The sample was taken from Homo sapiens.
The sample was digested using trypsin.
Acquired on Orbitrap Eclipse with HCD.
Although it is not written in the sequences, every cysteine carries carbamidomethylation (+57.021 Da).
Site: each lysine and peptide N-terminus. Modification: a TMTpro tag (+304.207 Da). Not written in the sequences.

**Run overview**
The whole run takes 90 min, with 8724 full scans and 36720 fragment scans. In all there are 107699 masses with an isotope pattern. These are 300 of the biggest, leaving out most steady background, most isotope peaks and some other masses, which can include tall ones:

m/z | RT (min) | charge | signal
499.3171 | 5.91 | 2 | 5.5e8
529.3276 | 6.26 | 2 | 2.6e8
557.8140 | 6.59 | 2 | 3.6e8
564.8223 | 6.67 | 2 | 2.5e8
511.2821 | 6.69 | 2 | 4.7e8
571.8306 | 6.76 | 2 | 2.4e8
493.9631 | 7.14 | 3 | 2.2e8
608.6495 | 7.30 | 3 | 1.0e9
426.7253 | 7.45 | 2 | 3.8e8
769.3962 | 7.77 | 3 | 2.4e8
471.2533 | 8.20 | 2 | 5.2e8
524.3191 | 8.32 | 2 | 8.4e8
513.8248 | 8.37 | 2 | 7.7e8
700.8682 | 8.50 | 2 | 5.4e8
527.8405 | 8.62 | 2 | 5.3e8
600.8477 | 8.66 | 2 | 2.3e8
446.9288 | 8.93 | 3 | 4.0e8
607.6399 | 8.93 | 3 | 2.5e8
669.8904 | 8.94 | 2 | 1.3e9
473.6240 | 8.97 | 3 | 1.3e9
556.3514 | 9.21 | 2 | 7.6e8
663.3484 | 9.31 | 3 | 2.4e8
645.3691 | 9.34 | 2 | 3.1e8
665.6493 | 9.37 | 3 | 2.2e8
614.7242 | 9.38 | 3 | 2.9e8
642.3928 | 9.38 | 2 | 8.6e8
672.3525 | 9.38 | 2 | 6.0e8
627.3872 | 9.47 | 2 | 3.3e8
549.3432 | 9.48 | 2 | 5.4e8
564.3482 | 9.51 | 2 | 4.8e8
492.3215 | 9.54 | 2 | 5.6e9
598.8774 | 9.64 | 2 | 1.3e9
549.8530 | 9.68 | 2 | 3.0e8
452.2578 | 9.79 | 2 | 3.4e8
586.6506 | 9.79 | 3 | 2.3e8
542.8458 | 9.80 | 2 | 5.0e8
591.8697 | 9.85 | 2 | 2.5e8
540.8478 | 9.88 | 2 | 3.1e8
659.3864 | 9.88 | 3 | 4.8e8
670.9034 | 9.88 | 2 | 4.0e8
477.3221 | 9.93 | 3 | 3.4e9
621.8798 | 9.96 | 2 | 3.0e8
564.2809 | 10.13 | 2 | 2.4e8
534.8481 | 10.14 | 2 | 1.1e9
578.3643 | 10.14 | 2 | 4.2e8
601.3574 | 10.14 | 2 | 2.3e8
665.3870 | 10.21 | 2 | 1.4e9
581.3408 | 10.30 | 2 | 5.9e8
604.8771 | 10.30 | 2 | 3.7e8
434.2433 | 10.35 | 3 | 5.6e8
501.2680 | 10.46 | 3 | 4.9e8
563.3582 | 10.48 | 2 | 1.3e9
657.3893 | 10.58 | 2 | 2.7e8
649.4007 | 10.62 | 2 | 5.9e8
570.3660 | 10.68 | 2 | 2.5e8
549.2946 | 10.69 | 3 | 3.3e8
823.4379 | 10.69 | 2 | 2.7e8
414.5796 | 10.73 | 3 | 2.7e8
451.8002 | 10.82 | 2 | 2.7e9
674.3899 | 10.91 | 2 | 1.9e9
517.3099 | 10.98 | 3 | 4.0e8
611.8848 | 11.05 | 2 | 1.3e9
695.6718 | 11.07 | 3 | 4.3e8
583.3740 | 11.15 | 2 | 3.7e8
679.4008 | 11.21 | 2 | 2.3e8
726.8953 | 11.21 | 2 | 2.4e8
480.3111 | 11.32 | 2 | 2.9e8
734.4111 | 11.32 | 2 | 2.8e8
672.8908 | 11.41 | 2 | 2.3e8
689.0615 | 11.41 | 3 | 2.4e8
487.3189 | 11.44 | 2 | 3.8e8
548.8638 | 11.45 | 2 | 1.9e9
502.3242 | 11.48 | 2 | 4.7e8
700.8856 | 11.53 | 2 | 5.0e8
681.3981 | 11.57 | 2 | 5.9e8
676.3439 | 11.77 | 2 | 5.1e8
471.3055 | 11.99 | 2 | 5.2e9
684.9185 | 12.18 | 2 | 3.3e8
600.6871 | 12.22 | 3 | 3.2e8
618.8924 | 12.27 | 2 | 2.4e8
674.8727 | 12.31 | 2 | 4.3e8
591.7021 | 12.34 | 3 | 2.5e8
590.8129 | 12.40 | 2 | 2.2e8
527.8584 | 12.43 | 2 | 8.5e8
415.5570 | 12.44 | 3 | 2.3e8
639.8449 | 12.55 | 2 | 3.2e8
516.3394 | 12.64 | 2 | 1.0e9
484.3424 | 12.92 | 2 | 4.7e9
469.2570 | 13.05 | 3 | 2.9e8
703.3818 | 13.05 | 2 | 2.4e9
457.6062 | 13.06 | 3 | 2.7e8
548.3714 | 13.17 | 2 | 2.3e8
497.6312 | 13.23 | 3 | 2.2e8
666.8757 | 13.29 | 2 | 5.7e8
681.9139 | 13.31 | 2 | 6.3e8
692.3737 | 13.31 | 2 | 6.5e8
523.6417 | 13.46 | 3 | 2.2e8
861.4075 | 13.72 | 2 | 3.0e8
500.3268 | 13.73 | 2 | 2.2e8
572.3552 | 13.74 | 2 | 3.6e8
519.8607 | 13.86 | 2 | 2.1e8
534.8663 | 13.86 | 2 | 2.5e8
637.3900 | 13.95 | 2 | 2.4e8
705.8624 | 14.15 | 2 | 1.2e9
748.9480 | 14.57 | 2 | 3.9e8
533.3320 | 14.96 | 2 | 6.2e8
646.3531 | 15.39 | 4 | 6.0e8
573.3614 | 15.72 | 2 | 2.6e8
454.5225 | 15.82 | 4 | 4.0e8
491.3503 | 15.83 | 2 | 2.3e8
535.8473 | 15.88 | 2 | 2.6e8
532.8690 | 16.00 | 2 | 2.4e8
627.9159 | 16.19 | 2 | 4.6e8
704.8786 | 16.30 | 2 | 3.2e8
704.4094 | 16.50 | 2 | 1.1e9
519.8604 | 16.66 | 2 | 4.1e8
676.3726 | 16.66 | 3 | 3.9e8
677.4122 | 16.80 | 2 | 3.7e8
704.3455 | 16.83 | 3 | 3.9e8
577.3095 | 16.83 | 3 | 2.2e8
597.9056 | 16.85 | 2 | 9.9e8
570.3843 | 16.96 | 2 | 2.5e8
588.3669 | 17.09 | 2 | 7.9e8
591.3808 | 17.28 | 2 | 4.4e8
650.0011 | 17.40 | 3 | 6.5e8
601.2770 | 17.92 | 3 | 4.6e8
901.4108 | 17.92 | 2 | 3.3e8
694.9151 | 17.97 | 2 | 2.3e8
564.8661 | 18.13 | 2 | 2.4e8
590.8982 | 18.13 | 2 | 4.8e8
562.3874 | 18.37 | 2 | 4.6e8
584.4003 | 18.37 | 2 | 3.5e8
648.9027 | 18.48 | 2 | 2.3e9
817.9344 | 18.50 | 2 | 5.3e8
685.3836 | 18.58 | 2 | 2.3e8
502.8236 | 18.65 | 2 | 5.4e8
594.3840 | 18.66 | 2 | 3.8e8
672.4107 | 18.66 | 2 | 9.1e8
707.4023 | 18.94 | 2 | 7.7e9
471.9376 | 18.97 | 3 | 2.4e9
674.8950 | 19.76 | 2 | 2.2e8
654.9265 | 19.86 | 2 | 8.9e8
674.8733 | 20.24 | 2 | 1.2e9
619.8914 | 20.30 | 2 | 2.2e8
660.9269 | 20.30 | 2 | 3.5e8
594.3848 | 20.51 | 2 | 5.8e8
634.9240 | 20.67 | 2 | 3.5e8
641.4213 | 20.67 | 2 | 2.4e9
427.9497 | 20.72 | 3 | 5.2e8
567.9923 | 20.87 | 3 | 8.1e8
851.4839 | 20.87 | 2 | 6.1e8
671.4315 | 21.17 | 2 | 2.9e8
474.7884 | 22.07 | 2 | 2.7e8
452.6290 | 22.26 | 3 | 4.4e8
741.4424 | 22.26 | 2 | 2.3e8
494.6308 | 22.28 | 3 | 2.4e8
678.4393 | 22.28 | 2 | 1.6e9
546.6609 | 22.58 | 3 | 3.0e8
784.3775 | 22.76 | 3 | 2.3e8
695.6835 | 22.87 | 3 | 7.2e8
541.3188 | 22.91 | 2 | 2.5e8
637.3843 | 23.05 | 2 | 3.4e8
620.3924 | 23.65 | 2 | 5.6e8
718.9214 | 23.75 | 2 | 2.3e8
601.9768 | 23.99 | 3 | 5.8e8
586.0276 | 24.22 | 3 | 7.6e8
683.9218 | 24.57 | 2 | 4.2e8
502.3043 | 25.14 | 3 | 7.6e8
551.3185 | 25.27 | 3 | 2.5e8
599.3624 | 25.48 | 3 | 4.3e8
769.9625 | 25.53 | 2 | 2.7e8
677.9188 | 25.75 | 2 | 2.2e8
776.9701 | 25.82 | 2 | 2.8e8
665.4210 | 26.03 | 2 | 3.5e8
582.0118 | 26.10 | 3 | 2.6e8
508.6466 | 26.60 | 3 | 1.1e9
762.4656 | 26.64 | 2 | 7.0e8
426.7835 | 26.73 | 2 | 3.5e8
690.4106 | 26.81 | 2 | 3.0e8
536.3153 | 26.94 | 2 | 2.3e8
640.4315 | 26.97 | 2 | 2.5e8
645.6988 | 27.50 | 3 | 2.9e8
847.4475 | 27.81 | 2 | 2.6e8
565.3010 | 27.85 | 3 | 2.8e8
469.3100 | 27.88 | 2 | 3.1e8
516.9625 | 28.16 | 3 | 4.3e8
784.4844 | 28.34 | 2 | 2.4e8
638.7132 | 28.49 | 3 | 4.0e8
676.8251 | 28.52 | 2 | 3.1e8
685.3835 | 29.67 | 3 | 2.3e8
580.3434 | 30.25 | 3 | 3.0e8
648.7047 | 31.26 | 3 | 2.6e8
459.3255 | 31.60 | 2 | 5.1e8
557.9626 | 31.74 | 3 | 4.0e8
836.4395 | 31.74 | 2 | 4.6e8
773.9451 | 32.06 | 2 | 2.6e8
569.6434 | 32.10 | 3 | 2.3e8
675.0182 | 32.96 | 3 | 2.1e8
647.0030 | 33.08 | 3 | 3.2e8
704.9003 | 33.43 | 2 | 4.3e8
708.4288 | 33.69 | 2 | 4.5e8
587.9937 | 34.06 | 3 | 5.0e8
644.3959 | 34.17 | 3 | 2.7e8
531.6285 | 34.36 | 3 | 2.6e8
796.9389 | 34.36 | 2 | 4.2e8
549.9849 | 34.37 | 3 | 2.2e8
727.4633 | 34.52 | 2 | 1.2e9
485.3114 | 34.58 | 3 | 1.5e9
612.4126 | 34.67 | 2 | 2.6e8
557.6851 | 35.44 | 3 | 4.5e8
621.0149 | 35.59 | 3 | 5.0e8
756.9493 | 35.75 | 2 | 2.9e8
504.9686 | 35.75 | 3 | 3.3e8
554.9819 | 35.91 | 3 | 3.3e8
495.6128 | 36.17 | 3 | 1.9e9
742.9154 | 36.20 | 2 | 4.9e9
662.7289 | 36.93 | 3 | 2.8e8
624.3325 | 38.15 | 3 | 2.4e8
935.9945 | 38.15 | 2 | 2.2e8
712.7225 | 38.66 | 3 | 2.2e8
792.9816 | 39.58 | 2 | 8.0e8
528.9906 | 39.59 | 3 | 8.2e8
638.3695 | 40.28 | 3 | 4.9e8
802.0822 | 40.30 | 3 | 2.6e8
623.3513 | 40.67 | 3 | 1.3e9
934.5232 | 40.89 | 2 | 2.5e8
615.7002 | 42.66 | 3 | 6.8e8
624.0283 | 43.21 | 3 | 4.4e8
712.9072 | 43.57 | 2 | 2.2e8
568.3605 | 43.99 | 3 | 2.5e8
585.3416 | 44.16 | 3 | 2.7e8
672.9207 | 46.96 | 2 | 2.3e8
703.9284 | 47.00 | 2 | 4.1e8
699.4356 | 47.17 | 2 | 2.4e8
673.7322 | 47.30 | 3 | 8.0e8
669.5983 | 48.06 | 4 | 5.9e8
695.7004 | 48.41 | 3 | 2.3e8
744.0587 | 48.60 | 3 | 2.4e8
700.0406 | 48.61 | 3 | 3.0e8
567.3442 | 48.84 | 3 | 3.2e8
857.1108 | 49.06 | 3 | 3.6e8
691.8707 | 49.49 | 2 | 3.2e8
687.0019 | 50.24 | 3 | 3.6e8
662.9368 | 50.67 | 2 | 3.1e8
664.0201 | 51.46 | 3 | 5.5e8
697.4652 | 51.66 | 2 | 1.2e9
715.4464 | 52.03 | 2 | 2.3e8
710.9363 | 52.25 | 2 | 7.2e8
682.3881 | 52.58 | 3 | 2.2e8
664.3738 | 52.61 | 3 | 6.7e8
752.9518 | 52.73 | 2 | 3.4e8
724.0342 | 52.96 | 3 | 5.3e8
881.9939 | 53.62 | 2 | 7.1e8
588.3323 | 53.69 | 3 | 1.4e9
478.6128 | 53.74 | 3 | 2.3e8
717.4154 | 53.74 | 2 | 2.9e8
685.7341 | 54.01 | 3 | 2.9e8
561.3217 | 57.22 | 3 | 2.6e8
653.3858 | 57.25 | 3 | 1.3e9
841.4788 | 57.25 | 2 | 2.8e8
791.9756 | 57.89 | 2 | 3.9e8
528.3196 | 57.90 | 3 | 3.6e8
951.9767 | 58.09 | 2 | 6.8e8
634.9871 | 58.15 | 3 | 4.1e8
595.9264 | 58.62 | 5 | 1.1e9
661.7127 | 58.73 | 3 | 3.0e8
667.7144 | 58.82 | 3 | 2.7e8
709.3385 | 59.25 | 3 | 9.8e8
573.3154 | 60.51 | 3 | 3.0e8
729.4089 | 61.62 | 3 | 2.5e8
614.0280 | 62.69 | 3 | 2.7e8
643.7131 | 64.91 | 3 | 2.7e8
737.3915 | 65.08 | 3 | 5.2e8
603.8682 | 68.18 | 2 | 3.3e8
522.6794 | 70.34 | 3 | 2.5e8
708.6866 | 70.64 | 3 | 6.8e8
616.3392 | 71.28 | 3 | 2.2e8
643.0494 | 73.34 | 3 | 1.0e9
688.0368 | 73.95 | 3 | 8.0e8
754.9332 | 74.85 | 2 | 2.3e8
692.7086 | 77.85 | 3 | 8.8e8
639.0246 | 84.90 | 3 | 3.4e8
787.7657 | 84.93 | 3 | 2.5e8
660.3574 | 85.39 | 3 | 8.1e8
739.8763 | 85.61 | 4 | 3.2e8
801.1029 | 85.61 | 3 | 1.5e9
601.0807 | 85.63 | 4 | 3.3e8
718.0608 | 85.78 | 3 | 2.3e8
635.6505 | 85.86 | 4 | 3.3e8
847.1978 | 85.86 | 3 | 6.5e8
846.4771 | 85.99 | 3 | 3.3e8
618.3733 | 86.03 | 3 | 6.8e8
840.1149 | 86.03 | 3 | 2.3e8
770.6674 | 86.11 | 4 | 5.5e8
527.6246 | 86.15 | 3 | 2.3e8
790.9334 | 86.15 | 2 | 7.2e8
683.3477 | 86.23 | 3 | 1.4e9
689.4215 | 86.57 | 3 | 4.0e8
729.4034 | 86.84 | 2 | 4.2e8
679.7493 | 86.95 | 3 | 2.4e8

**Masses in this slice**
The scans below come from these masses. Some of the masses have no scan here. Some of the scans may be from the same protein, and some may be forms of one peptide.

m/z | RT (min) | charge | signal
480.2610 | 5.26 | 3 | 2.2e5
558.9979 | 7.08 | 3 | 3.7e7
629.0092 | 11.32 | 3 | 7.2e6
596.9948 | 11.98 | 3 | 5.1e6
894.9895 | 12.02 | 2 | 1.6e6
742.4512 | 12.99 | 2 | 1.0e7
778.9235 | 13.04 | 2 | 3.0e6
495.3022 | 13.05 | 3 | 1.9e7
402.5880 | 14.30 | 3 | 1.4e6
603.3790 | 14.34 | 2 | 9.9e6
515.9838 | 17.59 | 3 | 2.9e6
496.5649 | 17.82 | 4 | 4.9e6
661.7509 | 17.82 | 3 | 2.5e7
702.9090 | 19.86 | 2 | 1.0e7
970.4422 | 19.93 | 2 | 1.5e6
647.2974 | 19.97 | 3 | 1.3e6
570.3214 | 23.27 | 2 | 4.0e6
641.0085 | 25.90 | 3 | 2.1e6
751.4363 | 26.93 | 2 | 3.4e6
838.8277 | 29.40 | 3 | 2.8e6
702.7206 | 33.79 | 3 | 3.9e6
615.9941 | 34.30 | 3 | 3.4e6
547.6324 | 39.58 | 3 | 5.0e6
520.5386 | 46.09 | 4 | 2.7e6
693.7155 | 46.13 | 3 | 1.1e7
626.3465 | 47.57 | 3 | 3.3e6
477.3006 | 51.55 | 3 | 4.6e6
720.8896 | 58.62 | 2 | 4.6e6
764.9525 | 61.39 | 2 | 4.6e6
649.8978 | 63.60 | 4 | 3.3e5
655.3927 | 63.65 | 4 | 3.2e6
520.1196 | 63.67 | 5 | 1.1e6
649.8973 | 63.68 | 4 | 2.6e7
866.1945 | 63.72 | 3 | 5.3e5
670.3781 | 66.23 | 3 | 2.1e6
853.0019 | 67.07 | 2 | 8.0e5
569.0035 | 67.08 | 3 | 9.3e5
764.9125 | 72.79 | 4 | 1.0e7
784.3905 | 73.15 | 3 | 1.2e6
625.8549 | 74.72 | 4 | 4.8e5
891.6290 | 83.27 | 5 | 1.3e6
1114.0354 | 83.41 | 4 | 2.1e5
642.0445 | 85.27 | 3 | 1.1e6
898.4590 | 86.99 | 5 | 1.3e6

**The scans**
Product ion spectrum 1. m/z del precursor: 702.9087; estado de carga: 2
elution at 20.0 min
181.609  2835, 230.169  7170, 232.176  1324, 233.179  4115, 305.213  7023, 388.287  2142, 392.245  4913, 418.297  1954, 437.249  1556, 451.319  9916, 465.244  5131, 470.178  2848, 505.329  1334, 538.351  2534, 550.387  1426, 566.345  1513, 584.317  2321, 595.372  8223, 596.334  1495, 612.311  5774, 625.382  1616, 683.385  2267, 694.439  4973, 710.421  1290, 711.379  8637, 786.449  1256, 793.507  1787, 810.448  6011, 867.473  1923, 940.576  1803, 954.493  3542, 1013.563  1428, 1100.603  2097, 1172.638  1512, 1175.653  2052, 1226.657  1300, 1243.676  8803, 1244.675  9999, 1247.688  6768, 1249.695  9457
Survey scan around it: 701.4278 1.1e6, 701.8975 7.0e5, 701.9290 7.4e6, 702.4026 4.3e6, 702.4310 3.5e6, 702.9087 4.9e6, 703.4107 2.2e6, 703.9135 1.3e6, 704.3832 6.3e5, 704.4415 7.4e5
Ions assigned:
451.32  y1
538.35  y2
595.37  y3
694.44  y4
793.51  y5
940.58  y6
465.24  b1
612.31  b2
711.38  b3
810.45  b4
867.47  b5
954.49  b6
437.25  a1
584.32  a2
683.39  a3
305.21  tag ion
Interpretation: CFVVGSK - almost certain
From: Periodic tryptophan protein 2 homolog (PWP2, Q15269)

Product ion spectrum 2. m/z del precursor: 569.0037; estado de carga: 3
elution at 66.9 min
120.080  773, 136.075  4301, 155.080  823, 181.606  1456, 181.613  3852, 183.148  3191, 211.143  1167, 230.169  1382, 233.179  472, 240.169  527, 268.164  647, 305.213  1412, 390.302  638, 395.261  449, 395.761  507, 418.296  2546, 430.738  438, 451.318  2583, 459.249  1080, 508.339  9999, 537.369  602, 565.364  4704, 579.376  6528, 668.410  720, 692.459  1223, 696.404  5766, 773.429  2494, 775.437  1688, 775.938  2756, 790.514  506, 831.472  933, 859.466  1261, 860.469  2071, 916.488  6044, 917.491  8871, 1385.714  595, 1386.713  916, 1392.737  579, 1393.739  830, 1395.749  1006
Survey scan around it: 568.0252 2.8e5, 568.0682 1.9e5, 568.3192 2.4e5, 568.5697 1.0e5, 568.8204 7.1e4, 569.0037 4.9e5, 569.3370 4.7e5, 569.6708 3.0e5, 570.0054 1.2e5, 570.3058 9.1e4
Ions assigned:
451.32  y1
508.34  y2
579.38  y3
692.46  y4
395.26  y5++
418.30  b1
565.36  b2
696.40  b3
859.47  b4
916.49  b5
390.30  a1
537.37  a2
668.41  a3
831.47  a4
155.08  internal-GP
183.15  internal-PL-CO
211.14  internal-PL
268.16  internal-GPL
120.08  Imm-F
136.08  Imm-Y
305.21  tag ion
Interpretation: LFMYGPLAGK - almost certain
From: DmX-like protein 1 (DMXL1, Q9Y485)

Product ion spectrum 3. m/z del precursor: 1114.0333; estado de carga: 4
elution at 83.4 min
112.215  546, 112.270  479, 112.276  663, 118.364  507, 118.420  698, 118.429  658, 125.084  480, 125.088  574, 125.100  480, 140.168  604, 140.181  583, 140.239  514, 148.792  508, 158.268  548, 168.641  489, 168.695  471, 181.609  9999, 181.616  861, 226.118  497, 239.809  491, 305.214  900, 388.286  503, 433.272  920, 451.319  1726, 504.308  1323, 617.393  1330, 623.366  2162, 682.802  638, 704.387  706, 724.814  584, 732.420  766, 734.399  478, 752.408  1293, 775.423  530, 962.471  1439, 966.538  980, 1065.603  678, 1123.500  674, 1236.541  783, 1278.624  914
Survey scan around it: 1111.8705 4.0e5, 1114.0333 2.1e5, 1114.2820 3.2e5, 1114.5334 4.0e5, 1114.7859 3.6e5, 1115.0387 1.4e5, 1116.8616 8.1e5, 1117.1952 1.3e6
Ions assigned:
451.32  y1
623.37  y3
752.41  y4
966.54  y6
1065.60  y7
433.27  b1
504.31  b2
617.39  b3
732.42  b4
962.47  b6
1236.54  b8
734.40  y4-H2O
305.21  tag ion
Interpretation: QAIDDDCNQTGQMTAGFLDWPQGTFASQVTLEGDK - highly likely
From: Electron transfer flavoprotein subunit beta (ETFB, P38117)

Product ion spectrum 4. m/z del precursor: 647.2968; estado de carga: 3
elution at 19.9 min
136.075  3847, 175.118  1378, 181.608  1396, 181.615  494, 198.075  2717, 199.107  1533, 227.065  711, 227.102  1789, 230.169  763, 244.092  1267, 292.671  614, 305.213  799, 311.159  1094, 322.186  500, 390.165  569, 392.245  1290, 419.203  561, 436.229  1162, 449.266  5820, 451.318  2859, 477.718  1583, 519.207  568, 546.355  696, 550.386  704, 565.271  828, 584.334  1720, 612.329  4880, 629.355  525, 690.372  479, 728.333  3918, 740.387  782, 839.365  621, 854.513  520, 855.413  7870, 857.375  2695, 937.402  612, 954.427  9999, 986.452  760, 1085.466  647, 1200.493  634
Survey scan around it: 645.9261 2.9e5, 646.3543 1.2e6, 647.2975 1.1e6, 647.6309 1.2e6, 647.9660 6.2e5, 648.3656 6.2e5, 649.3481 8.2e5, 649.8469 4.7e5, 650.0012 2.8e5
Ions assigned:
175.12  y1
322.19  y2
436.23  y3
565.27  y4
728.33  y5
857.38  y6
954.43  y7
477.72  y7++
1085.47  y8
1200.49  y9
392.25  b1
449.27  b2
612.33  b3
740.39  b4
855.41  b5
986.45  b6
419.20  y3-NH3
839.37  y6-H2O
937.40  y7-NH3
584.33  a3
199.11  internal-PE-CO
227.10  internal-PE
244.09  internal-QD
390.17  internal-PEY
519.21  internal-PEYE
136.08  Imm-Y
305.21  tag ion
Interpretation: SGYQDMPEYENFR - almost certain
From: Protein transport protein Sec23A (SEC23A, Q15436)

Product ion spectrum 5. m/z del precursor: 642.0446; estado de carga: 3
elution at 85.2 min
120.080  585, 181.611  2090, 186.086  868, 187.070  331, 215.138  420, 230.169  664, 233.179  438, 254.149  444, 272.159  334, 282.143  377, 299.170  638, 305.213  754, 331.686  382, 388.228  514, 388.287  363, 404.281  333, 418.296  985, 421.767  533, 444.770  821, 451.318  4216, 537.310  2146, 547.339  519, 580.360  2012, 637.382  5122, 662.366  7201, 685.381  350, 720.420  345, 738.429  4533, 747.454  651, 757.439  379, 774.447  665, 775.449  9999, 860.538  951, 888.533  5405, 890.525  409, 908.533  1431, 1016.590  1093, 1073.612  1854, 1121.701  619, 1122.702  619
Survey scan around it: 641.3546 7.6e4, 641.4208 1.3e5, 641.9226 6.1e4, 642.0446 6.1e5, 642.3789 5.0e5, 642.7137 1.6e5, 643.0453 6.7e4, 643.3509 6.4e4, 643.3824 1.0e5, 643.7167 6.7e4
Ions assigned:
451.32  y1
580.36  y2
637.38  y3
738.43  y4
908.53  y6
418.30  b1
547.34  b2
662.37  b3
775.45  b4
888.53  b5
1016.59  b6
1073.61  b7
720.42  y4-H2O
890.53  y6-H2O
757.44  b4-H2O
747.45  a4
860.54  a5
186.09  internal-QG
187.07  internal-GE
215.14  internal-LT
254.15  internal-GLT-H2O
272.16  internal-GLT
299.17  internal-IQG
305.21  tag ion
Interpretation: LEDLIQGLTGEK - highly likely

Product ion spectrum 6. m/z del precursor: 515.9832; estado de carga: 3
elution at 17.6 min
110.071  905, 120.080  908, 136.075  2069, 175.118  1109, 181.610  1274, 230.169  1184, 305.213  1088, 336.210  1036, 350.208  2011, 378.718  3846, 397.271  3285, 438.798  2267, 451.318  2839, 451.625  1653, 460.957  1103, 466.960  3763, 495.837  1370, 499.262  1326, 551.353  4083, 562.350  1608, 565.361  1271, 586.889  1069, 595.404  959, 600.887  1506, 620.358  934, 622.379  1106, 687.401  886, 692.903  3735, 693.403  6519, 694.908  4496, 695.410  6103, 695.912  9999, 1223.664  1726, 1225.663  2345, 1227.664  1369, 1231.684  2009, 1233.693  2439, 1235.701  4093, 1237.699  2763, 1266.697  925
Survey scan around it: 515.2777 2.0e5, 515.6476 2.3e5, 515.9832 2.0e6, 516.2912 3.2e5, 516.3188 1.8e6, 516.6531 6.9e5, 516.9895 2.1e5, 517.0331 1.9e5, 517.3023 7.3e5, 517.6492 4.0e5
Ions assigned:
495.84  b3++
438.80  b2-NH3++
551.35  b4-NH3++
600.89  b5-NH3++
120.08  Imm-F
136.08  Imm-Y
305.21  tag ion
Interpretation: KRPQVYF - about even
From: Receptor expression-enhancing protein 3 (REEP3, Q6NUK4), if the peptide is right

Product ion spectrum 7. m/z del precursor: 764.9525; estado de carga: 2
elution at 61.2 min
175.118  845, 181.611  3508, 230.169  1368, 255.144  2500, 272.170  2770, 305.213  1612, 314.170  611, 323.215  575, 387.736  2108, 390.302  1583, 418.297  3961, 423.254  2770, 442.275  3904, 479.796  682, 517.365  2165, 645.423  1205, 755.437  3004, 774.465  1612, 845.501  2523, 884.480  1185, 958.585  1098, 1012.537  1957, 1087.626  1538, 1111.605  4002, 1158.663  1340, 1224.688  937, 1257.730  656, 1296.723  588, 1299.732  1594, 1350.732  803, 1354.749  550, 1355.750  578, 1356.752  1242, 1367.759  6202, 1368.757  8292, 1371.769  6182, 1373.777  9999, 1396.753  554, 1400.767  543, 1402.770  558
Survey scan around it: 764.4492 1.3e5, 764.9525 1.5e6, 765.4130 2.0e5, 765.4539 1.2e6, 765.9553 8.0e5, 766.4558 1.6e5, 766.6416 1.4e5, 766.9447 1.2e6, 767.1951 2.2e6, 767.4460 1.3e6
Ions assigned:
175.12  y1
272.17  y2
442.28  y4
755.44  y7
884.48  y8
1012.54  y9
1111.61  y10
418.30  b1
517.37  b2
645.42  b3
774.47  b4
845.50  b5
958.59  b6
1087.63  b7
1158.66  b8
1257.73  b9
255.14  y2-NH3
390.30  a1
314.17  internal-EAL
305.21  tag ion
Interpretation: LVQEALEAVPR - almost certain
From: Periodic tryptophan protein 2 homolog (PWP2, Q15269)

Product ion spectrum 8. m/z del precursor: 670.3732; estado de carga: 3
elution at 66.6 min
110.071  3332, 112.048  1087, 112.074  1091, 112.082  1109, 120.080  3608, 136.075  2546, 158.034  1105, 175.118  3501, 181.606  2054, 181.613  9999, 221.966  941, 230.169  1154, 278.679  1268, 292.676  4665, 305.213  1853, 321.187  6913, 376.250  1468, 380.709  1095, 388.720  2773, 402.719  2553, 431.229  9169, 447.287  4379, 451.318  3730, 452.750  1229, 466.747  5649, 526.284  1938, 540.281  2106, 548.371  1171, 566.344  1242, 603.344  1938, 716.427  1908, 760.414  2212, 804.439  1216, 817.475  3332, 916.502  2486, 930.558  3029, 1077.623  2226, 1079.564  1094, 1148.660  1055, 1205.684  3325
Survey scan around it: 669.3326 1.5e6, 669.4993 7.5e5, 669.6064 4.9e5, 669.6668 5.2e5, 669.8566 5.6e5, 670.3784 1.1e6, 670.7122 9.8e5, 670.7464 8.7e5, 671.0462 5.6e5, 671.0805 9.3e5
Ions assigned:
175.12  y1
603.34  y5
716.43  y6
817.48  y7
930.56  y8
1077.62  y9
1148.66  y10
1205.68  y11
376.25  b1
447.29  b2
292.68  b3++
321.19  b4++
402.72  b5++
431.23  b6++
466.75  b7++
1079.56  b8
540.28  b8++
110.07  Imm-H
120.08  Imm-F
136.08  Imm-Y
305.21  tag ion
Interpretation: AAHGYGAFLTLSILDR - almost certain
From: Proteasome subunit beta type-2 (PSMB2, P49721)

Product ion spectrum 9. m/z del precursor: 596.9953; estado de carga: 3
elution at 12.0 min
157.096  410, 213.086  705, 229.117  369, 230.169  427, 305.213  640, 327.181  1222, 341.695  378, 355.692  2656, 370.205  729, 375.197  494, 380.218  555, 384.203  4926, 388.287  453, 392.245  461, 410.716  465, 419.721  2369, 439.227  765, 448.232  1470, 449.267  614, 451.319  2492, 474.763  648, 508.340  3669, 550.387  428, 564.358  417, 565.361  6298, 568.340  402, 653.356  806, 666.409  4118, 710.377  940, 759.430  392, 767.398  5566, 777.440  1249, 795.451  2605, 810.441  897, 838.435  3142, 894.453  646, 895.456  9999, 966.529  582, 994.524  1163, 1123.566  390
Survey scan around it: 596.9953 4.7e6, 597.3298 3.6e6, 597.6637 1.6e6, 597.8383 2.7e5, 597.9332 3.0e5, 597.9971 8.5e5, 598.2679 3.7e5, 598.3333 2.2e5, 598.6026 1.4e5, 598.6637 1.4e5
Ions assigned:
451.32  y1
565.36  y2
795.45  y4
777.44  y4-H2O
305.21  tag ion
Interpretation: TETASTVTENK - highly likely
From: Tyrosine-protein phosphatase non-receptor type substrate 1 (SIRPA, P78324)

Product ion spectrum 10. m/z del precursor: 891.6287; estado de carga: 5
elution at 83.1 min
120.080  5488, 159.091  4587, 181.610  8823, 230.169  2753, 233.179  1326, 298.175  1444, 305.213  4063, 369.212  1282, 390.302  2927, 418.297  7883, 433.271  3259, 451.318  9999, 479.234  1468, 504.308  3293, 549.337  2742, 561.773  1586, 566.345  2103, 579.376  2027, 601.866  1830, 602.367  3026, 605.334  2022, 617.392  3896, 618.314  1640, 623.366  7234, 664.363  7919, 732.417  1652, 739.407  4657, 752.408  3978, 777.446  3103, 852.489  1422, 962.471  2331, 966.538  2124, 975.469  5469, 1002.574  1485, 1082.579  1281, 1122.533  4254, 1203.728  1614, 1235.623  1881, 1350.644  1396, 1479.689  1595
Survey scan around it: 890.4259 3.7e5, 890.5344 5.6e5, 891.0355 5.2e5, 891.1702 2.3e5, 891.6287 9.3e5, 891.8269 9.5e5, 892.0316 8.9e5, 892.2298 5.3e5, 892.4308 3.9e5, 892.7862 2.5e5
Ions assigned:
451.32  y1
566.35  y2
623.37  y3
752.41  y4
966.54  y6
433.27  b1
504.31  b2
617.39  b3
732.42  b4
962.47  b6
120.08  Imm-F
159.09  Imm-W
305.21  tag ion
Interpretation: QAIDDDCNQTGQMTAGFLDWPQGTFASQVTLEGDK at M+1 - highly likely
From: Electron transfer flavoprotein subunit beta (ETFB, P38117)

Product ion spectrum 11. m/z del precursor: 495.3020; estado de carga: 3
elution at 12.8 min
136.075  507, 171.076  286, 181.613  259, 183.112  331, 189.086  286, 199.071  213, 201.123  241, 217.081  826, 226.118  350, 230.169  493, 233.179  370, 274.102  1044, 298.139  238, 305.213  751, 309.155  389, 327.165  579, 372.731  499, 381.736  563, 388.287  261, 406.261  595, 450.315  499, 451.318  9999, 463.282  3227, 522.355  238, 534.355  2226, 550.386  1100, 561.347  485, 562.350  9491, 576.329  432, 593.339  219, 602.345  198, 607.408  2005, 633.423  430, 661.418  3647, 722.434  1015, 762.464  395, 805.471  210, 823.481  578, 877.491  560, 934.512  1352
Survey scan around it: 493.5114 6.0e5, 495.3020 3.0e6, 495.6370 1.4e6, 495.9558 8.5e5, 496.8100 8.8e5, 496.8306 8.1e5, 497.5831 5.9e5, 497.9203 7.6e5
Ions assigned:
451.32  y1
550.39  y2
607.41  y3
722.43  y4
823.48  y5
406.26  b1
463.28  b2
562.35  b3
661.42  b4
762.46  b5
877.49  b6
934.51  b7
805.47  y5-H2O
534.36  a3
633.42  a4
183.11  internal-VT-H2O
189.09  internal-TD-CO
199.07  internal-TD-H2O
201.12  internal-VT
217.08  internal-TD
274.10  internal-TDG
305.21  tag ion
Interpretation: TGVVTDGVK - almost certain
From: Electron transfer flavoprotein subunit beta (ETFB, P38117)

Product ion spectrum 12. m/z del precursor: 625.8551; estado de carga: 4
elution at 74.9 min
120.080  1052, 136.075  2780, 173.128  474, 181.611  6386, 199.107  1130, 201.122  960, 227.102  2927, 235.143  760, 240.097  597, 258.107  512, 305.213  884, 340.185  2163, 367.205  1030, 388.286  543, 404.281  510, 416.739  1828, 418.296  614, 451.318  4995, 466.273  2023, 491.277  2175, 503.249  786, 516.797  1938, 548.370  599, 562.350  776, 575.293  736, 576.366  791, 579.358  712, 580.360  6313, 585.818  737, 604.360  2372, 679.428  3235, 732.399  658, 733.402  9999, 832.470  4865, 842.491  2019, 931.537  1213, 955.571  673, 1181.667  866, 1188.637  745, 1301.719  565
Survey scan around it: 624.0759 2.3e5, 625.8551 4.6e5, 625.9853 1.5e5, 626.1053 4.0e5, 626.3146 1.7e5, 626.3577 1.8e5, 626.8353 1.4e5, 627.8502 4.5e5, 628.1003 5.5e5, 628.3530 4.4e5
Ions assigned:
451.32  y1
580.36  y2
679.43  y3
842.49  y4
955.57  y5
1181.67  y7
491.28  b2
604.36  b3
733.40  b4
832.47  b5
931.54  b6
562.35  y2-H2O
1188.64  b9-H2O
1301.72  b10-H2O
576.37  a3
173.13  internal-VT-CO
199.11  internal-PE-CO
201.12  internal-VT
227.10  internal-PE
340.19  internal-LPE
503.25  internal-PELY
136.08  Imm-Y
305.21  tag ion
Interpretation: GEIEVVTSSLPELYVEK - almost certain
From: Periodic tryptophan protein 2 homolog (PWP2, Q15269)

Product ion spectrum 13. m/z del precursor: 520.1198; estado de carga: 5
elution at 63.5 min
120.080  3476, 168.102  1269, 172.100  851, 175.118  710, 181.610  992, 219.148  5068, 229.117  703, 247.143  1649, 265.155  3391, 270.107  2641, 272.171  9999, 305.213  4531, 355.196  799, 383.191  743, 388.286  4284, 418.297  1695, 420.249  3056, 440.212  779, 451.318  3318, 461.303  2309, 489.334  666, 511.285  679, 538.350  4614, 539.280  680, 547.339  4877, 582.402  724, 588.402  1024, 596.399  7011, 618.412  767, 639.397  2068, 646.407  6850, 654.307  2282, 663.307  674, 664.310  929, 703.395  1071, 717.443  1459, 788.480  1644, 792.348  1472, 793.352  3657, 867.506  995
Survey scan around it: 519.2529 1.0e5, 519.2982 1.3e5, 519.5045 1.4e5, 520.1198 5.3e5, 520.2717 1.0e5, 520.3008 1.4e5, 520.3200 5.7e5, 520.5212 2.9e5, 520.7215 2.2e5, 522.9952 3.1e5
Ions assigned:
451.32  y1
538.35  y2
639.40  y3
867.51  y5
703.40  y11++
418.30  b1
547.34  b2
646.41  b3
596.40  b5++
618.41  a3
270.11  internal-PGD
383.19  internal-PGDL
440.21  internal-PGDLG
539.28  internal-PGDLGV
305.21  tag ion
Interpretation: IEVIKPGDLGVDLTSK - almost certain
From: Electron transfer flavoprotein subunit beta (ETFB, P38117)

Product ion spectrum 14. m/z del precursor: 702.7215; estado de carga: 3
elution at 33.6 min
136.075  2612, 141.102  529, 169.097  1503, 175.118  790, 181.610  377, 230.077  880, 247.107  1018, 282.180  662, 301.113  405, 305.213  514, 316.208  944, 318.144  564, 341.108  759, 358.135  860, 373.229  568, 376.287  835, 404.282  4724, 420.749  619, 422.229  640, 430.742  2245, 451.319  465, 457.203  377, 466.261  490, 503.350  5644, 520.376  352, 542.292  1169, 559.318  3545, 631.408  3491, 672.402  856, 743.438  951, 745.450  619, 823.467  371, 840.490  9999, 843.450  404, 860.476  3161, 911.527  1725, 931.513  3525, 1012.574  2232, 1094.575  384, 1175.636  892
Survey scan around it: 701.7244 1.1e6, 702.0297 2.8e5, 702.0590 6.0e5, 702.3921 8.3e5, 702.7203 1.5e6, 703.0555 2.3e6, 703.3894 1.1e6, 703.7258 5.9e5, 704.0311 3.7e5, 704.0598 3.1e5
Ions assigned:
175.12  y1
559.32  y5
672.40  y6
743.44  y7
840.49  y8
420.75  y8++
911.53  y9
1012.57  y10
1175.64  y11
404.28  b1
503.35  b2
631.41  b3
745.45  b4
860.48  b5
931.51  b6
1094.58  b7
542.29  y5-NH3
823.47  y8-NH3
843.45  b5-NH3
376.29  a1
141.10  internal-AP-CO
169.10  internal-AP
230.08  internal-ND
282.18  internal-PAL
301.11  internal-NDA
358.14  internal-QND
457.20  internal-VQND
466.26  internal-PALPS
136.08  Imm-Y
305.21  tag ion
Interpretation: VVQNDAYTAPALPSSIR - almost certain
From: Polymerase delta-interacting protein 3 (POLDIP3, Q9BY77)

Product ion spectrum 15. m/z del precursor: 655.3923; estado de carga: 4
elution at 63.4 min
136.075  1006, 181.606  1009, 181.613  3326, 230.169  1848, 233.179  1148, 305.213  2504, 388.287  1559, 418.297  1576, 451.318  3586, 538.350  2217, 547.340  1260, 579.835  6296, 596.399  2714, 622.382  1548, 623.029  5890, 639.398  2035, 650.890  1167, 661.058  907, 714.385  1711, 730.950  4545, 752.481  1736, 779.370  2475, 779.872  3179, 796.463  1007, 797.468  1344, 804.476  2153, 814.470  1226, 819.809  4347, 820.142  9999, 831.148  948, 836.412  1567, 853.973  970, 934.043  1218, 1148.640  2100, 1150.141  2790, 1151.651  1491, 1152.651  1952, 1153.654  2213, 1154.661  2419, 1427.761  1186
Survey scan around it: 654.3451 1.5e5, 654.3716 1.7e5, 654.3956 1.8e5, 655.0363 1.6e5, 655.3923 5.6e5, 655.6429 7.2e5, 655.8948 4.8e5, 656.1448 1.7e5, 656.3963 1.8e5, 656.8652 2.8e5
Ions assigned: none
Interpretation: none found

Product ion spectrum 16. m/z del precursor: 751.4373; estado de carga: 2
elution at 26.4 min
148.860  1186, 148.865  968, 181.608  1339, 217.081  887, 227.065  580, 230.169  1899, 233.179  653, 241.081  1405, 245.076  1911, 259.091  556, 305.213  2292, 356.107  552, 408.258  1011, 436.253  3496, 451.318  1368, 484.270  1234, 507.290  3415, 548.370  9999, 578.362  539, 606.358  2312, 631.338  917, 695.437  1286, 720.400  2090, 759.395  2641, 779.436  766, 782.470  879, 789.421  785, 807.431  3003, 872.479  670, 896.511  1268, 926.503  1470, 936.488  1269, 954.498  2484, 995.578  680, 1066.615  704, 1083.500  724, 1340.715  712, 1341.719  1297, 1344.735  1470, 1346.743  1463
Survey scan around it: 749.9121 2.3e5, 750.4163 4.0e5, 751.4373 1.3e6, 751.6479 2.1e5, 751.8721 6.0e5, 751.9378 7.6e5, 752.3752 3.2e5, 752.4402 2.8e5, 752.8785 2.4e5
Ions assigned:
451.32  y1
548.37  y2
695.44  y3
782.47  y4
896.51  y5
995.58  y6
1066.62  y7
436.25  b1
507.29  b2
606.36  b3
720.40  b4
807.43  b5
954.50  b6
789.42  b5-H2O
936.49  b6-H2O
408.26  a1
578.36  a3
779.44  a5
926.50  a6
305.21  tag ion
Interpretation: MAVNSFPK - almost certain
From: WW domain-containing adapter protein with coiled-coil (WAC, Q9BTA9)

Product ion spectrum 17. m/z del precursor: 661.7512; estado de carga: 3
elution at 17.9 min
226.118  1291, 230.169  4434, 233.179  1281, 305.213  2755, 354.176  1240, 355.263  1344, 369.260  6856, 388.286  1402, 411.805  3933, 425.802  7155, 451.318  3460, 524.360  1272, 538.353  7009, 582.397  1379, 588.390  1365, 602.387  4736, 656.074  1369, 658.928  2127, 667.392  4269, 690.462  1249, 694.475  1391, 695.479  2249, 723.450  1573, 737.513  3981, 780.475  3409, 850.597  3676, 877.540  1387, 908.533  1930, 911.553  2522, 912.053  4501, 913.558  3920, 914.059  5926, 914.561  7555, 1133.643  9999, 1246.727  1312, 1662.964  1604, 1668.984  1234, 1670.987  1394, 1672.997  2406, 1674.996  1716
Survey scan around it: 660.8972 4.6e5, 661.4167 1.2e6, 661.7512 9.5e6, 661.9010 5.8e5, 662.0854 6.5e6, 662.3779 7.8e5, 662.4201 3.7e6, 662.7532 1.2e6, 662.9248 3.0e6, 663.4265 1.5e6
Ions assigned:
451.32  y1
538.35  y2
667.39  y3
780.48  y4
908.53  y5
1133.64  y7
1246.73  y8
737.51  b1
369.26  b1++
850.60  b2
425.80  b2++
602.39  b5++
658.93  b6++
723.45  b7++
656.07  precursor-NH3+++
226.12  internal-PQ
354.18  internal-PQQ
305.21  tag ion
Interpretation: KIPQQLESK - almost certain
From: Eukaryotic translation initiation factor 5B (EIF5B, O60841)

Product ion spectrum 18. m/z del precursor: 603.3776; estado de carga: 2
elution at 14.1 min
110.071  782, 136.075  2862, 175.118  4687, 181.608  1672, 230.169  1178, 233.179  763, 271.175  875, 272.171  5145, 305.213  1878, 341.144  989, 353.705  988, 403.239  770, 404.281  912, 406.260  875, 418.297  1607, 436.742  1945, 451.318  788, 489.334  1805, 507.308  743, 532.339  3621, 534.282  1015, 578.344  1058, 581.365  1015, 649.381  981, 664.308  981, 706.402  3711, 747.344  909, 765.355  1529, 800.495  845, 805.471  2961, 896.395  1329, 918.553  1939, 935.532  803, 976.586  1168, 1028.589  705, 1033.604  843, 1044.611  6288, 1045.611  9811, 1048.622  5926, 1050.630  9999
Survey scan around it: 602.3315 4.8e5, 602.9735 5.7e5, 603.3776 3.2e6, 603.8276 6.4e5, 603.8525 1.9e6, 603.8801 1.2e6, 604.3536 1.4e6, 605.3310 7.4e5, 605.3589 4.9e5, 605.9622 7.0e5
Ions assigned:
175.12  y1
800.50  y7
406.26  b1
507.31  b2
578.34  b3
706.40  b4
805.47  b5
918.55  b6
271.18  y2-NH3
305.21  tag ion
Interpretation: TTAQVLIR - almost certain
From: Aldo-keto reductase family 1 member B1 (AKR1B1, P15121) (or a close relative)

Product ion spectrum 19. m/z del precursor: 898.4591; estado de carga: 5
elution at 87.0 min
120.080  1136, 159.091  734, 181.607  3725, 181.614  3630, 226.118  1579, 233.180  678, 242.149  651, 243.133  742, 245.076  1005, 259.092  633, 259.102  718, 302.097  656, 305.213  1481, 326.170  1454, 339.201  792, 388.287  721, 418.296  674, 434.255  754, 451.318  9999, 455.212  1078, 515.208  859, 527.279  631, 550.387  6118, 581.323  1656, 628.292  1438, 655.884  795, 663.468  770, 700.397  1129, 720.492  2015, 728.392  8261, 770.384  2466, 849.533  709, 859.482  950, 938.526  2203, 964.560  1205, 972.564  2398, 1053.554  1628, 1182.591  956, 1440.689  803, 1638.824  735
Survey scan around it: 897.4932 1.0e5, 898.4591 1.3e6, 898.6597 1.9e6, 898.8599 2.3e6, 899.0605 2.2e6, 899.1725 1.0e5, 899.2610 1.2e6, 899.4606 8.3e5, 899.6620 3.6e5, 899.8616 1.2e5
Ions assigned:
451.32  y1
550.39  y2
663.47  y3
720.49  y4
849.53  y5
964.56  y6
434.26  b1
581.32  b2
728.39  b3
938.53  b5
1053.55  b6
1182.59  b7
1440.69  b10
1638.82  b12
700.40  a3
243.13  internal-EL
245.08  internal-DE
259.09  internal-EE
259.10  internal-SGN
302.10  internal-DEG
326.17  internal-PLD
455.21  internal-PLDE
515.21  internal-PSDTN
628.29  internal-PSDTNI
120.08  Imm-F
159.09  Imm-W
305.21  tag ion
Interpretation: EFFPLDESGNVVPSDTNILDTWAAMEELVDEGLVK - highly likely
From: Aldo-keto reductase family 1 member B1 (AKR1B1, P15121)

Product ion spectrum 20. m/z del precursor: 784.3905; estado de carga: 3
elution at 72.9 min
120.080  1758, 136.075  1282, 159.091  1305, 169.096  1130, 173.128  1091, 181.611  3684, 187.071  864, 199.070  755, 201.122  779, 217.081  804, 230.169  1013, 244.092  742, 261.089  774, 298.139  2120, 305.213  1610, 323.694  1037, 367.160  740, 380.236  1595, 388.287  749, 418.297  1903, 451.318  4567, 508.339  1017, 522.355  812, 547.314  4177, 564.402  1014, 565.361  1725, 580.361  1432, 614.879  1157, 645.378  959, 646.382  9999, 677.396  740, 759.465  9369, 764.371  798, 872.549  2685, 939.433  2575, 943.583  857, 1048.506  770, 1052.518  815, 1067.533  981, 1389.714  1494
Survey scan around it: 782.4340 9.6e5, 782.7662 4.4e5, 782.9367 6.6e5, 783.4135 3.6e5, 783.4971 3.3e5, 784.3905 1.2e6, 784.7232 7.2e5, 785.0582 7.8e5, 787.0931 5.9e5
Ions assigned:
547.31  b3
646.38  b4
759.47  b5
872.55  b6
943.58  b7
1389.71  b11
298.14  internal-PAE
305.21  tag ion
Interpretation: NGAVLIADESDPAESMESLV - highly likely
From: Receptor-type tyrosine-protein phosphatase gamma (PTPRG, P23470)

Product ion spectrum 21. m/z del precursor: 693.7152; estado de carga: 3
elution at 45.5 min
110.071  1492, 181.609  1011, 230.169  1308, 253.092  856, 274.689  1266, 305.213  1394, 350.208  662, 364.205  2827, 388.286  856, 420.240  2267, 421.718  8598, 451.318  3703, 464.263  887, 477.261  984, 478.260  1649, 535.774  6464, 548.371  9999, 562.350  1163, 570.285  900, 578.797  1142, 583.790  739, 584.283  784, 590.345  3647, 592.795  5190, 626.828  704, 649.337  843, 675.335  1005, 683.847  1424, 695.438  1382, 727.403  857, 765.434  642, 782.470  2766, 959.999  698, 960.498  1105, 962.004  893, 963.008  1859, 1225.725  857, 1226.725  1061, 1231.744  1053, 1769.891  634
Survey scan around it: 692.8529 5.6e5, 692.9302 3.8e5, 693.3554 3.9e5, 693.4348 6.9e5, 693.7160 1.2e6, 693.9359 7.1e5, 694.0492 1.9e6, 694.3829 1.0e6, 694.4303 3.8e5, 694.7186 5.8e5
Ions assigned:
451.32  y1
548.37  y2
274.69  y2++
695.44  y3
782.47  y4
420.24  b1
477.26  b2
590.35  b3
727.40  b4
364.21  b4++
421.72  b5++
478.26  b6++
535.77  b7++
592.80  b8++
649.34  b9++
583.79  b8-H2O++
584.28  b8-NH3++
683.85  b10-H2O++
562.35  a3
253.09  internal-HD
110.07  Imm-H
305.21  tag ion
Interpretation: N[Deamidated]GIHDLDNISFPK - almost certain
From: Proteasome subunit beta type-2 (PSMB2, P49721)

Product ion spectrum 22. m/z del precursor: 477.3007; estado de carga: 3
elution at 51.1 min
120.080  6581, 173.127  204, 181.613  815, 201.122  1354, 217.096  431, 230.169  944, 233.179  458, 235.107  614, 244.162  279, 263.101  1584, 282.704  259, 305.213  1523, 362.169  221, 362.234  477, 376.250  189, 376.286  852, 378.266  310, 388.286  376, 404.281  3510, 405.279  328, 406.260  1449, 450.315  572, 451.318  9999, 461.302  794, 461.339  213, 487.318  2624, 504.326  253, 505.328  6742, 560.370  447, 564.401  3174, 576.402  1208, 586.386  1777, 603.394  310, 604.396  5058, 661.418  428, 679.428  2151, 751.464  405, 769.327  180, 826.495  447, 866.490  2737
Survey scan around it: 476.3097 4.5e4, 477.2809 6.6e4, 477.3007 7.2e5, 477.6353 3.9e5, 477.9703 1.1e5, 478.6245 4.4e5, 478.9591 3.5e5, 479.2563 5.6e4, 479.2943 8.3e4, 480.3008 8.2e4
Ions assigned:
451.32  y1
564.40  y2
282.70  y2++
679.43  y3
826.50  y4
404.28  b1
505.33  b2
604.40  b3
751.46  b4
866.49  b5
661.42  y3-H2O
487.32  b2-H2O
586.39  b3-H2O
376.29  a1
576.40  a3
173.13  internal-TV-CO
201.12  internal-TV
235.11  internal-FD-CO
263.10  internal-FD
362.17  internal-VFD
120.08  Imm-F
305.21  tag ion
Interpretation: VTVFDLK - almost certain
From: Periodic tryptophan protein 2 homolog (PWP2, Q15269)

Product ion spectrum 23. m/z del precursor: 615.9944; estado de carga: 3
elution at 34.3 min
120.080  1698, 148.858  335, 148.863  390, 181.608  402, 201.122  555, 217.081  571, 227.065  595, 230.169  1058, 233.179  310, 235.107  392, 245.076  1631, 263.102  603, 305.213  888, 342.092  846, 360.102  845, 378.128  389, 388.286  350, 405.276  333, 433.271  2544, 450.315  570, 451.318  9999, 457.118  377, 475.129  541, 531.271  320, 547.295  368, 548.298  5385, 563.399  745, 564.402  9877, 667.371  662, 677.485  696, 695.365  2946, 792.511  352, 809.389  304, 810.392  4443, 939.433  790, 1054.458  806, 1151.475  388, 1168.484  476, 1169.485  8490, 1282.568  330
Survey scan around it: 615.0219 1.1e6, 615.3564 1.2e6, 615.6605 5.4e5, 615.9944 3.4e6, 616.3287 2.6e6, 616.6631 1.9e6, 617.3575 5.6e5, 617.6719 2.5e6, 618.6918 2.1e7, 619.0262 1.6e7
Ions assigned:
451.32  y1
564.40  y2
677.49  y3
792.51  y4
433.27  b1
548.30  b2
695.37  b3
810.39  b4
939.43  b5
1054.46  b6
1169.49  b7
1282.57  b8
531.27  b2-NH3
1151.48  b7-H2O
405.28  a1
667.37  a3
217.08  internal-DE-CO
227.07  internal-DE-H2O
235.11  internal-DF-CO
245.08  internal-DE
263.10  internal-DF
342.09  internal-DED-H2O
360.10  internal-DED
378.13  internal-DFD
475.13  internal-DEDD
120.08  Imm-F
305.21  tag ion
Interpretation: QDFDEDDILK - almost certain
From: Eukaryotic translation initiation factor 5B (EIF5B, O60841)

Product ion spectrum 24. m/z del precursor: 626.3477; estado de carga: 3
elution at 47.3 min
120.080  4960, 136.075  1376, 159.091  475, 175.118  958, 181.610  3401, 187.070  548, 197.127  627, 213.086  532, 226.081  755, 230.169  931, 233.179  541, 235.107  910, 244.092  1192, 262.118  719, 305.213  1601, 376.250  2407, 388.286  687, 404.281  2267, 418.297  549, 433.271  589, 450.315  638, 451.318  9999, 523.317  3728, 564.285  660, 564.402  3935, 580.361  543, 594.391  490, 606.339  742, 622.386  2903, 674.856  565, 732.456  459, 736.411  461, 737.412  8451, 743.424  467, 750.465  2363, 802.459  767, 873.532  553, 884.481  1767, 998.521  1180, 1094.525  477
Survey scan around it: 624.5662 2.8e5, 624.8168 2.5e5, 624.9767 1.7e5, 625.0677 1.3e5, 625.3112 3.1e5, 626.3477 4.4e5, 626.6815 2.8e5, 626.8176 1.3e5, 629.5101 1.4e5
Ions assigned:
451.32  y1
564.40  y2
750.47  y4
376.25  b1
523.32  b2
622.39  b3
737.41  b4
884.48  b5
998.52  b6
732.46  y4-H2O
594.39  a3
187.07  internal-EG
226.08  internal-NE-H2O
244.09  internal-NE
262.12  internal-FN
120.08  Imm-F
305.21  tag ion
Interpretation: AFVDFNEGEIK - almost certain
From: Inositol polyphosphate 5-phosphatase OCRL (OCRL, Q01968)

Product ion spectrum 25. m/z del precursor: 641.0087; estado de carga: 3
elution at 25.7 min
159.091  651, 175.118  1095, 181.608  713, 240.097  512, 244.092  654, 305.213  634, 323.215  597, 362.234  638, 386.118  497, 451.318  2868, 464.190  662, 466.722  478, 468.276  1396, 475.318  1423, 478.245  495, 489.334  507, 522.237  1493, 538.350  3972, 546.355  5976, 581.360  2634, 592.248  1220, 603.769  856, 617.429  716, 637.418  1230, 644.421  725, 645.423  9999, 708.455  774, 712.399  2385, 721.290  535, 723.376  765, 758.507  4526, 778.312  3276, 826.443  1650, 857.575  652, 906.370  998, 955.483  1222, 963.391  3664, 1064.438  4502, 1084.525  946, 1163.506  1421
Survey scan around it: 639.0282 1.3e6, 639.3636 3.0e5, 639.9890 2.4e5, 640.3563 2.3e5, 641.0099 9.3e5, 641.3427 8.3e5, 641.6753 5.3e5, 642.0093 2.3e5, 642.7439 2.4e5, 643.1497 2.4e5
Ions assigned:
175.12  y1
464.19  y3
592.25  y4
721.29  y5
778.31  y6
906.37  y7
963.39  y8
1064.44  y9
1163.51  y10
362.23  b1
475.32  b2
546.36  b3
645.42  b4
758.51  b5
857.58  b6
617.43  a4
305.21  tag ion
Interpretation: GIAVIVTGQGEQCER - almost certain
From: Spastin (SPAST, Q9UBP0)

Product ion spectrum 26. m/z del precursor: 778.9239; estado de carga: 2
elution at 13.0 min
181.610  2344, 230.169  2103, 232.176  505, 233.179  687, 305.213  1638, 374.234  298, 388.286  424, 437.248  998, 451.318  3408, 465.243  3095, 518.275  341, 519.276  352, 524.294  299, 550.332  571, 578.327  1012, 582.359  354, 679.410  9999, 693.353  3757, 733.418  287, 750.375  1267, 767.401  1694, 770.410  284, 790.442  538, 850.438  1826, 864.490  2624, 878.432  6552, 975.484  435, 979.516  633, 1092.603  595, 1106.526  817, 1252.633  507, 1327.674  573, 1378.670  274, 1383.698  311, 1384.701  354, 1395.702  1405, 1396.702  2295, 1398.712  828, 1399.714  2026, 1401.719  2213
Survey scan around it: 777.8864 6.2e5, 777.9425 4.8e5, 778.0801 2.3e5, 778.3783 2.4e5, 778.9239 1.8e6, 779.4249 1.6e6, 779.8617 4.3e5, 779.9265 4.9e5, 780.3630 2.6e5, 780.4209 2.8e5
Ions assigned:
451.32  y1
582.36  y2
679.41  y3
864.49  y5
979.52  y6
1092.60  y7
465.24  b1
578.33  b2
693.35  b3
750.38  b4
878.43  b5
975.48  b6
1106.53  b7
790.44  y4-NH3
437.25  a1
550.33  a2
850.44  a5
770.41  precursor-NH3++
305.21  tag ion
Interpretation: CLDGQPMK - almost certain
From: Polymerase delta-interacting protein 3 (POLDIP3, Q9BY77)

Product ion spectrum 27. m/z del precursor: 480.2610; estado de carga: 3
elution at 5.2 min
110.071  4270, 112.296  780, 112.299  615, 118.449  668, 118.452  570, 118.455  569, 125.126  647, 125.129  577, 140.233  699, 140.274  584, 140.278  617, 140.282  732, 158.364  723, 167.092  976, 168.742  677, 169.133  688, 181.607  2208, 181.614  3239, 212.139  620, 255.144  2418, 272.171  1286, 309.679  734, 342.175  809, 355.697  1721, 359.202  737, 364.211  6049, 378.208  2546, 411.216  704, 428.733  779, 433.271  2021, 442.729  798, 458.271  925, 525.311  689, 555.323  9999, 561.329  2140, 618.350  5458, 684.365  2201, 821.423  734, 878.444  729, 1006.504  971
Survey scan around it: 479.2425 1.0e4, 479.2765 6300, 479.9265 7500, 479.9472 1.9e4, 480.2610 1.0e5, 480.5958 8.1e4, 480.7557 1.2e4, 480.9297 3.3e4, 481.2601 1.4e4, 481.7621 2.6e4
Ions assigned:
272.17  y2
359.20  y3
458.27  y4
555.32  y5
684.37  y6
821.42  y7
411.22  y7++
878.44  y8
1006.50  y9
433.27  b1
561.33  b2
618.35  b3
378.21  b4++
442.73  b5++
255.14  y2-NH3
342.18  y3-NH3
110.07  Imm-H
Interpretation: QQGHEPVSPR - almost certain
From: WW domain-containing adapter protein with coiled-coil (WAC, Q9BTA9)

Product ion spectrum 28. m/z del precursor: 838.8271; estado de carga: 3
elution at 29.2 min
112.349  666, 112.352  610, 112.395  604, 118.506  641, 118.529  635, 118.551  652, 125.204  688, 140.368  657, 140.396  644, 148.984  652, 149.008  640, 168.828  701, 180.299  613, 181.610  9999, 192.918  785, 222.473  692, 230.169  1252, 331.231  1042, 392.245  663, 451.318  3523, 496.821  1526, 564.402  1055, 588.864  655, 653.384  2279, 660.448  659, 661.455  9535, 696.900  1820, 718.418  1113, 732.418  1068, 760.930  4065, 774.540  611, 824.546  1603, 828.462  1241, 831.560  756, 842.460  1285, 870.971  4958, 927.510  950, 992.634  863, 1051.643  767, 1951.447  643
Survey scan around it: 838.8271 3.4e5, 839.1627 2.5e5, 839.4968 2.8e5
Ions assigned:
451.32  y1
564.40  y2
661.46  y3
331.23  y3++
774.54  y4
831.56  y5
1051.64  y7
392.25  b1
824.55  b2
992.63  b4
496.82  b4++
588.86  b6++
653.38  b7++
696.90  b8++
732.42  b9++
760.93  b10++
842.46  b11++
870.97  b12++
927.51  b13++
Interpretation: SKPAPSESAGYGIPLK - almost certain
From: Receptor expression-enhancing protein 3 (REEP3, Q6NUK4)

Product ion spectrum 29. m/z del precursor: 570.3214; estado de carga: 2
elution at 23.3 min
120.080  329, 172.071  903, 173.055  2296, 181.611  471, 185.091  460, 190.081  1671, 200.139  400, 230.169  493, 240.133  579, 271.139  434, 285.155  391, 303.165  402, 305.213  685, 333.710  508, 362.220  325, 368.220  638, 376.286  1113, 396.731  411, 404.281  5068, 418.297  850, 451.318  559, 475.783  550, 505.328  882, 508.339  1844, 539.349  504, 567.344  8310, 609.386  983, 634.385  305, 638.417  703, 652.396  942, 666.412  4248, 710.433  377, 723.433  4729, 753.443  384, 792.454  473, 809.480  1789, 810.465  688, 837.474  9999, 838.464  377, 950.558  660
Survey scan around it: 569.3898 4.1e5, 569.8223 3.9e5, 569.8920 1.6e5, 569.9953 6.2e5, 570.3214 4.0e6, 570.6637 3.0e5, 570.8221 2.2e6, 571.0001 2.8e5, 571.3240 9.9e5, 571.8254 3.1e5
Ions assigned:
190.08  y2
303.17  y3
404.28  b1
567.34  b2
666.41  b3
723.43  b4
837.47  b5
950.56  b6
172.07  y2-H2O
173.06  y2-NH3
285.16  y3-H2O
376.29  a1
539.35  a2
638.42  a3
809.48  a5
271.14  internal-VGN
305.21  tag ion
Interpretation: VYVGNLGN - almost certain
From: Serine/arginine-rich splicing factor 3 (SRSF3, P84103)

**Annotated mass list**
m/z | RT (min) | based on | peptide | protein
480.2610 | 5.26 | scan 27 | QQGHEPVSPR | WAC
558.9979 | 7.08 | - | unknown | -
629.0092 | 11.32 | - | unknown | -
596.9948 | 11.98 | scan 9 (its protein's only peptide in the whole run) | TETASTVTENK | SIRPA (rests on one peptide)
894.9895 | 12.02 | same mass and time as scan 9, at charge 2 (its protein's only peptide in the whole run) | TETASTVTENK | SIRPA (rests on one peptide)
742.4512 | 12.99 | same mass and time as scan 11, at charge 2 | TGVVTDGVK | ETFB
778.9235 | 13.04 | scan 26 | CLDGQPMK | POLDIP3
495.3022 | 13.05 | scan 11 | TGVVTDGVK | ETFB
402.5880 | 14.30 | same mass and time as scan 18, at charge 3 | TTAQVLIR | AKR1B1 (or a close relative)
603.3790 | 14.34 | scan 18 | TTAQVLIR | AKR1B1 (or a close relative)
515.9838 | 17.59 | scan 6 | KRPQVYF (uncertain) | REEP3, if the peptide is right
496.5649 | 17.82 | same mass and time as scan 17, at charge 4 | KIPQQLESK | EIF5B
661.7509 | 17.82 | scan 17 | KIPQQLESK | EIF5B
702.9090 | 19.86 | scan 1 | CFVVGSK | PWP2
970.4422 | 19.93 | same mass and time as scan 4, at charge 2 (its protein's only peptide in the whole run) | SGYQDMPEYENFR | SEC23A (rests on one peptide)
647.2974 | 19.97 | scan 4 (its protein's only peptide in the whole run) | SGYQDMPEYENFR | SEC23A (rests on one peptide)
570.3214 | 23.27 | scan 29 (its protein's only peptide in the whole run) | VYVGNLGN | SRSF3 (rests on one peptide)
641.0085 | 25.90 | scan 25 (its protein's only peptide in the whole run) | GIAVIVTGQGEQCER | SPAST (rests on one peptide)
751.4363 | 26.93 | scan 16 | MAVNSFPK | WAC
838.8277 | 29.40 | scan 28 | SKPAPSESAGYGIPLK | REEP3
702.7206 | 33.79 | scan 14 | VVQNDAYTAPALPSSIR | POLDIP3
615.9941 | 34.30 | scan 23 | QDFDEDDILK | EIF5B
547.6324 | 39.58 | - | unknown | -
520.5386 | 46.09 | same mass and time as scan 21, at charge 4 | N[Deamidated]GIHDLDNISFPK | PSMB2
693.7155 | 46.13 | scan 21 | N[Deamidated]GIHDLDNISFPK | PSMB2
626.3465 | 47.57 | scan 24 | AFVDFNEGEIK | OCRL
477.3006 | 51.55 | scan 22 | VTVFDLK | PWP2
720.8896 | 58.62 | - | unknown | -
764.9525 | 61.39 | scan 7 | LVQEALEAVPR | PWP2
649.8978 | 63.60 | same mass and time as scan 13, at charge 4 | IEVIKPGDLGVDLTSK | ETFB
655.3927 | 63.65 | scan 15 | unknown | -
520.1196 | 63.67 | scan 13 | IEVIKPGDLGVDLTSK | ETFB
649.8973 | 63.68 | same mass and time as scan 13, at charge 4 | IEVIKPGDLGVDLTSK | ETFB
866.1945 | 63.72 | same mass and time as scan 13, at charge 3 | IEVIKPGDLGVDLTSK | ETFB
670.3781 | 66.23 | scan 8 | AAHGYGAFLTLSILDR | PSMB2
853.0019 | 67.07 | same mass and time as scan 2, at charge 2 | LFMYGPLAGK | DMXL1
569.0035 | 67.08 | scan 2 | LFMYGPLAGK | DMXL1
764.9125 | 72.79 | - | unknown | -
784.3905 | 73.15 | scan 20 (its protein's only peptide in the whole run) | NGAVLIADESDPAESMESLV | PTPRG (rests on one peptide)
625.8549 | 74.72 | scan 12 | GEIEVVTSSLPELYVEK | PWP2
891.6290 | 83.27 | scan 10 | QAIDDDCNQTGQMTAGFLDWPQGTFASQVTLEGDK at M+1 | ETFB
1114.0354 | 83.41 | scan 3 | QAIDDDCNQTGQMTAGFLDWPQGTFASQVTLEGDK | ETFB
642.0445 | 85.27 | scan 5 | LEDLIQGLTGEK | -
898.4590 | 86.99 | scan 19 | EFFPLDESGNVVPSDTNILDTWAAMEELVDEGLVK | AKR1B1

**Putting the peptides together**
- Scans 1, 7, 12 and 22: 4 peptides of Periodic tryptophan protein 2 homolog (PWP2, Q15269). These scans cover residues 37-43, 158-164 and 774-801 of its 919 residues.
- Scans 3, 10, 11 and 13: 3 peptides of Electron transfer flavoprotein subunit beta (ETFB, P38117). These scans cover residues 27-35, 125-159 and 206-221 of its 255 residues.
- Scans 8 and 21: 2 peptides of Proteasome subunit beta type-2 (PSMB2, P49721). These scans cover residues 130-145 and 186-198 of its 201 residues.
- Scans 14 and 26: 2 peptides of Polymerase delta-interacting protein 3 (POLDIP3, Q9BY77). These scans cover residues 230-246 and 338-345 of its 421 residues.
- Scans 16 and 27: 2 peptides of WW domain-containing adapter protein with coiled-coil (WAC, Q9BTA9). These scans cover residues 176-183 and 504-513 of its 647 residues.
- Scans 17 and 23: 2 peptides of Eukaryotic translation initiation factor 5B (EIF5B, O60841). These scans cover residues 51-60 and 453-461 of its 1220 residues.
- Scans 18 and 19: 2 peptides of Aldo-keto reductase family 1 member B1 (AKR1B1, P15121). These scans cover residues 121-155 and 244-251 of its 316 residues. 1 of the peptides could also come from a close relative.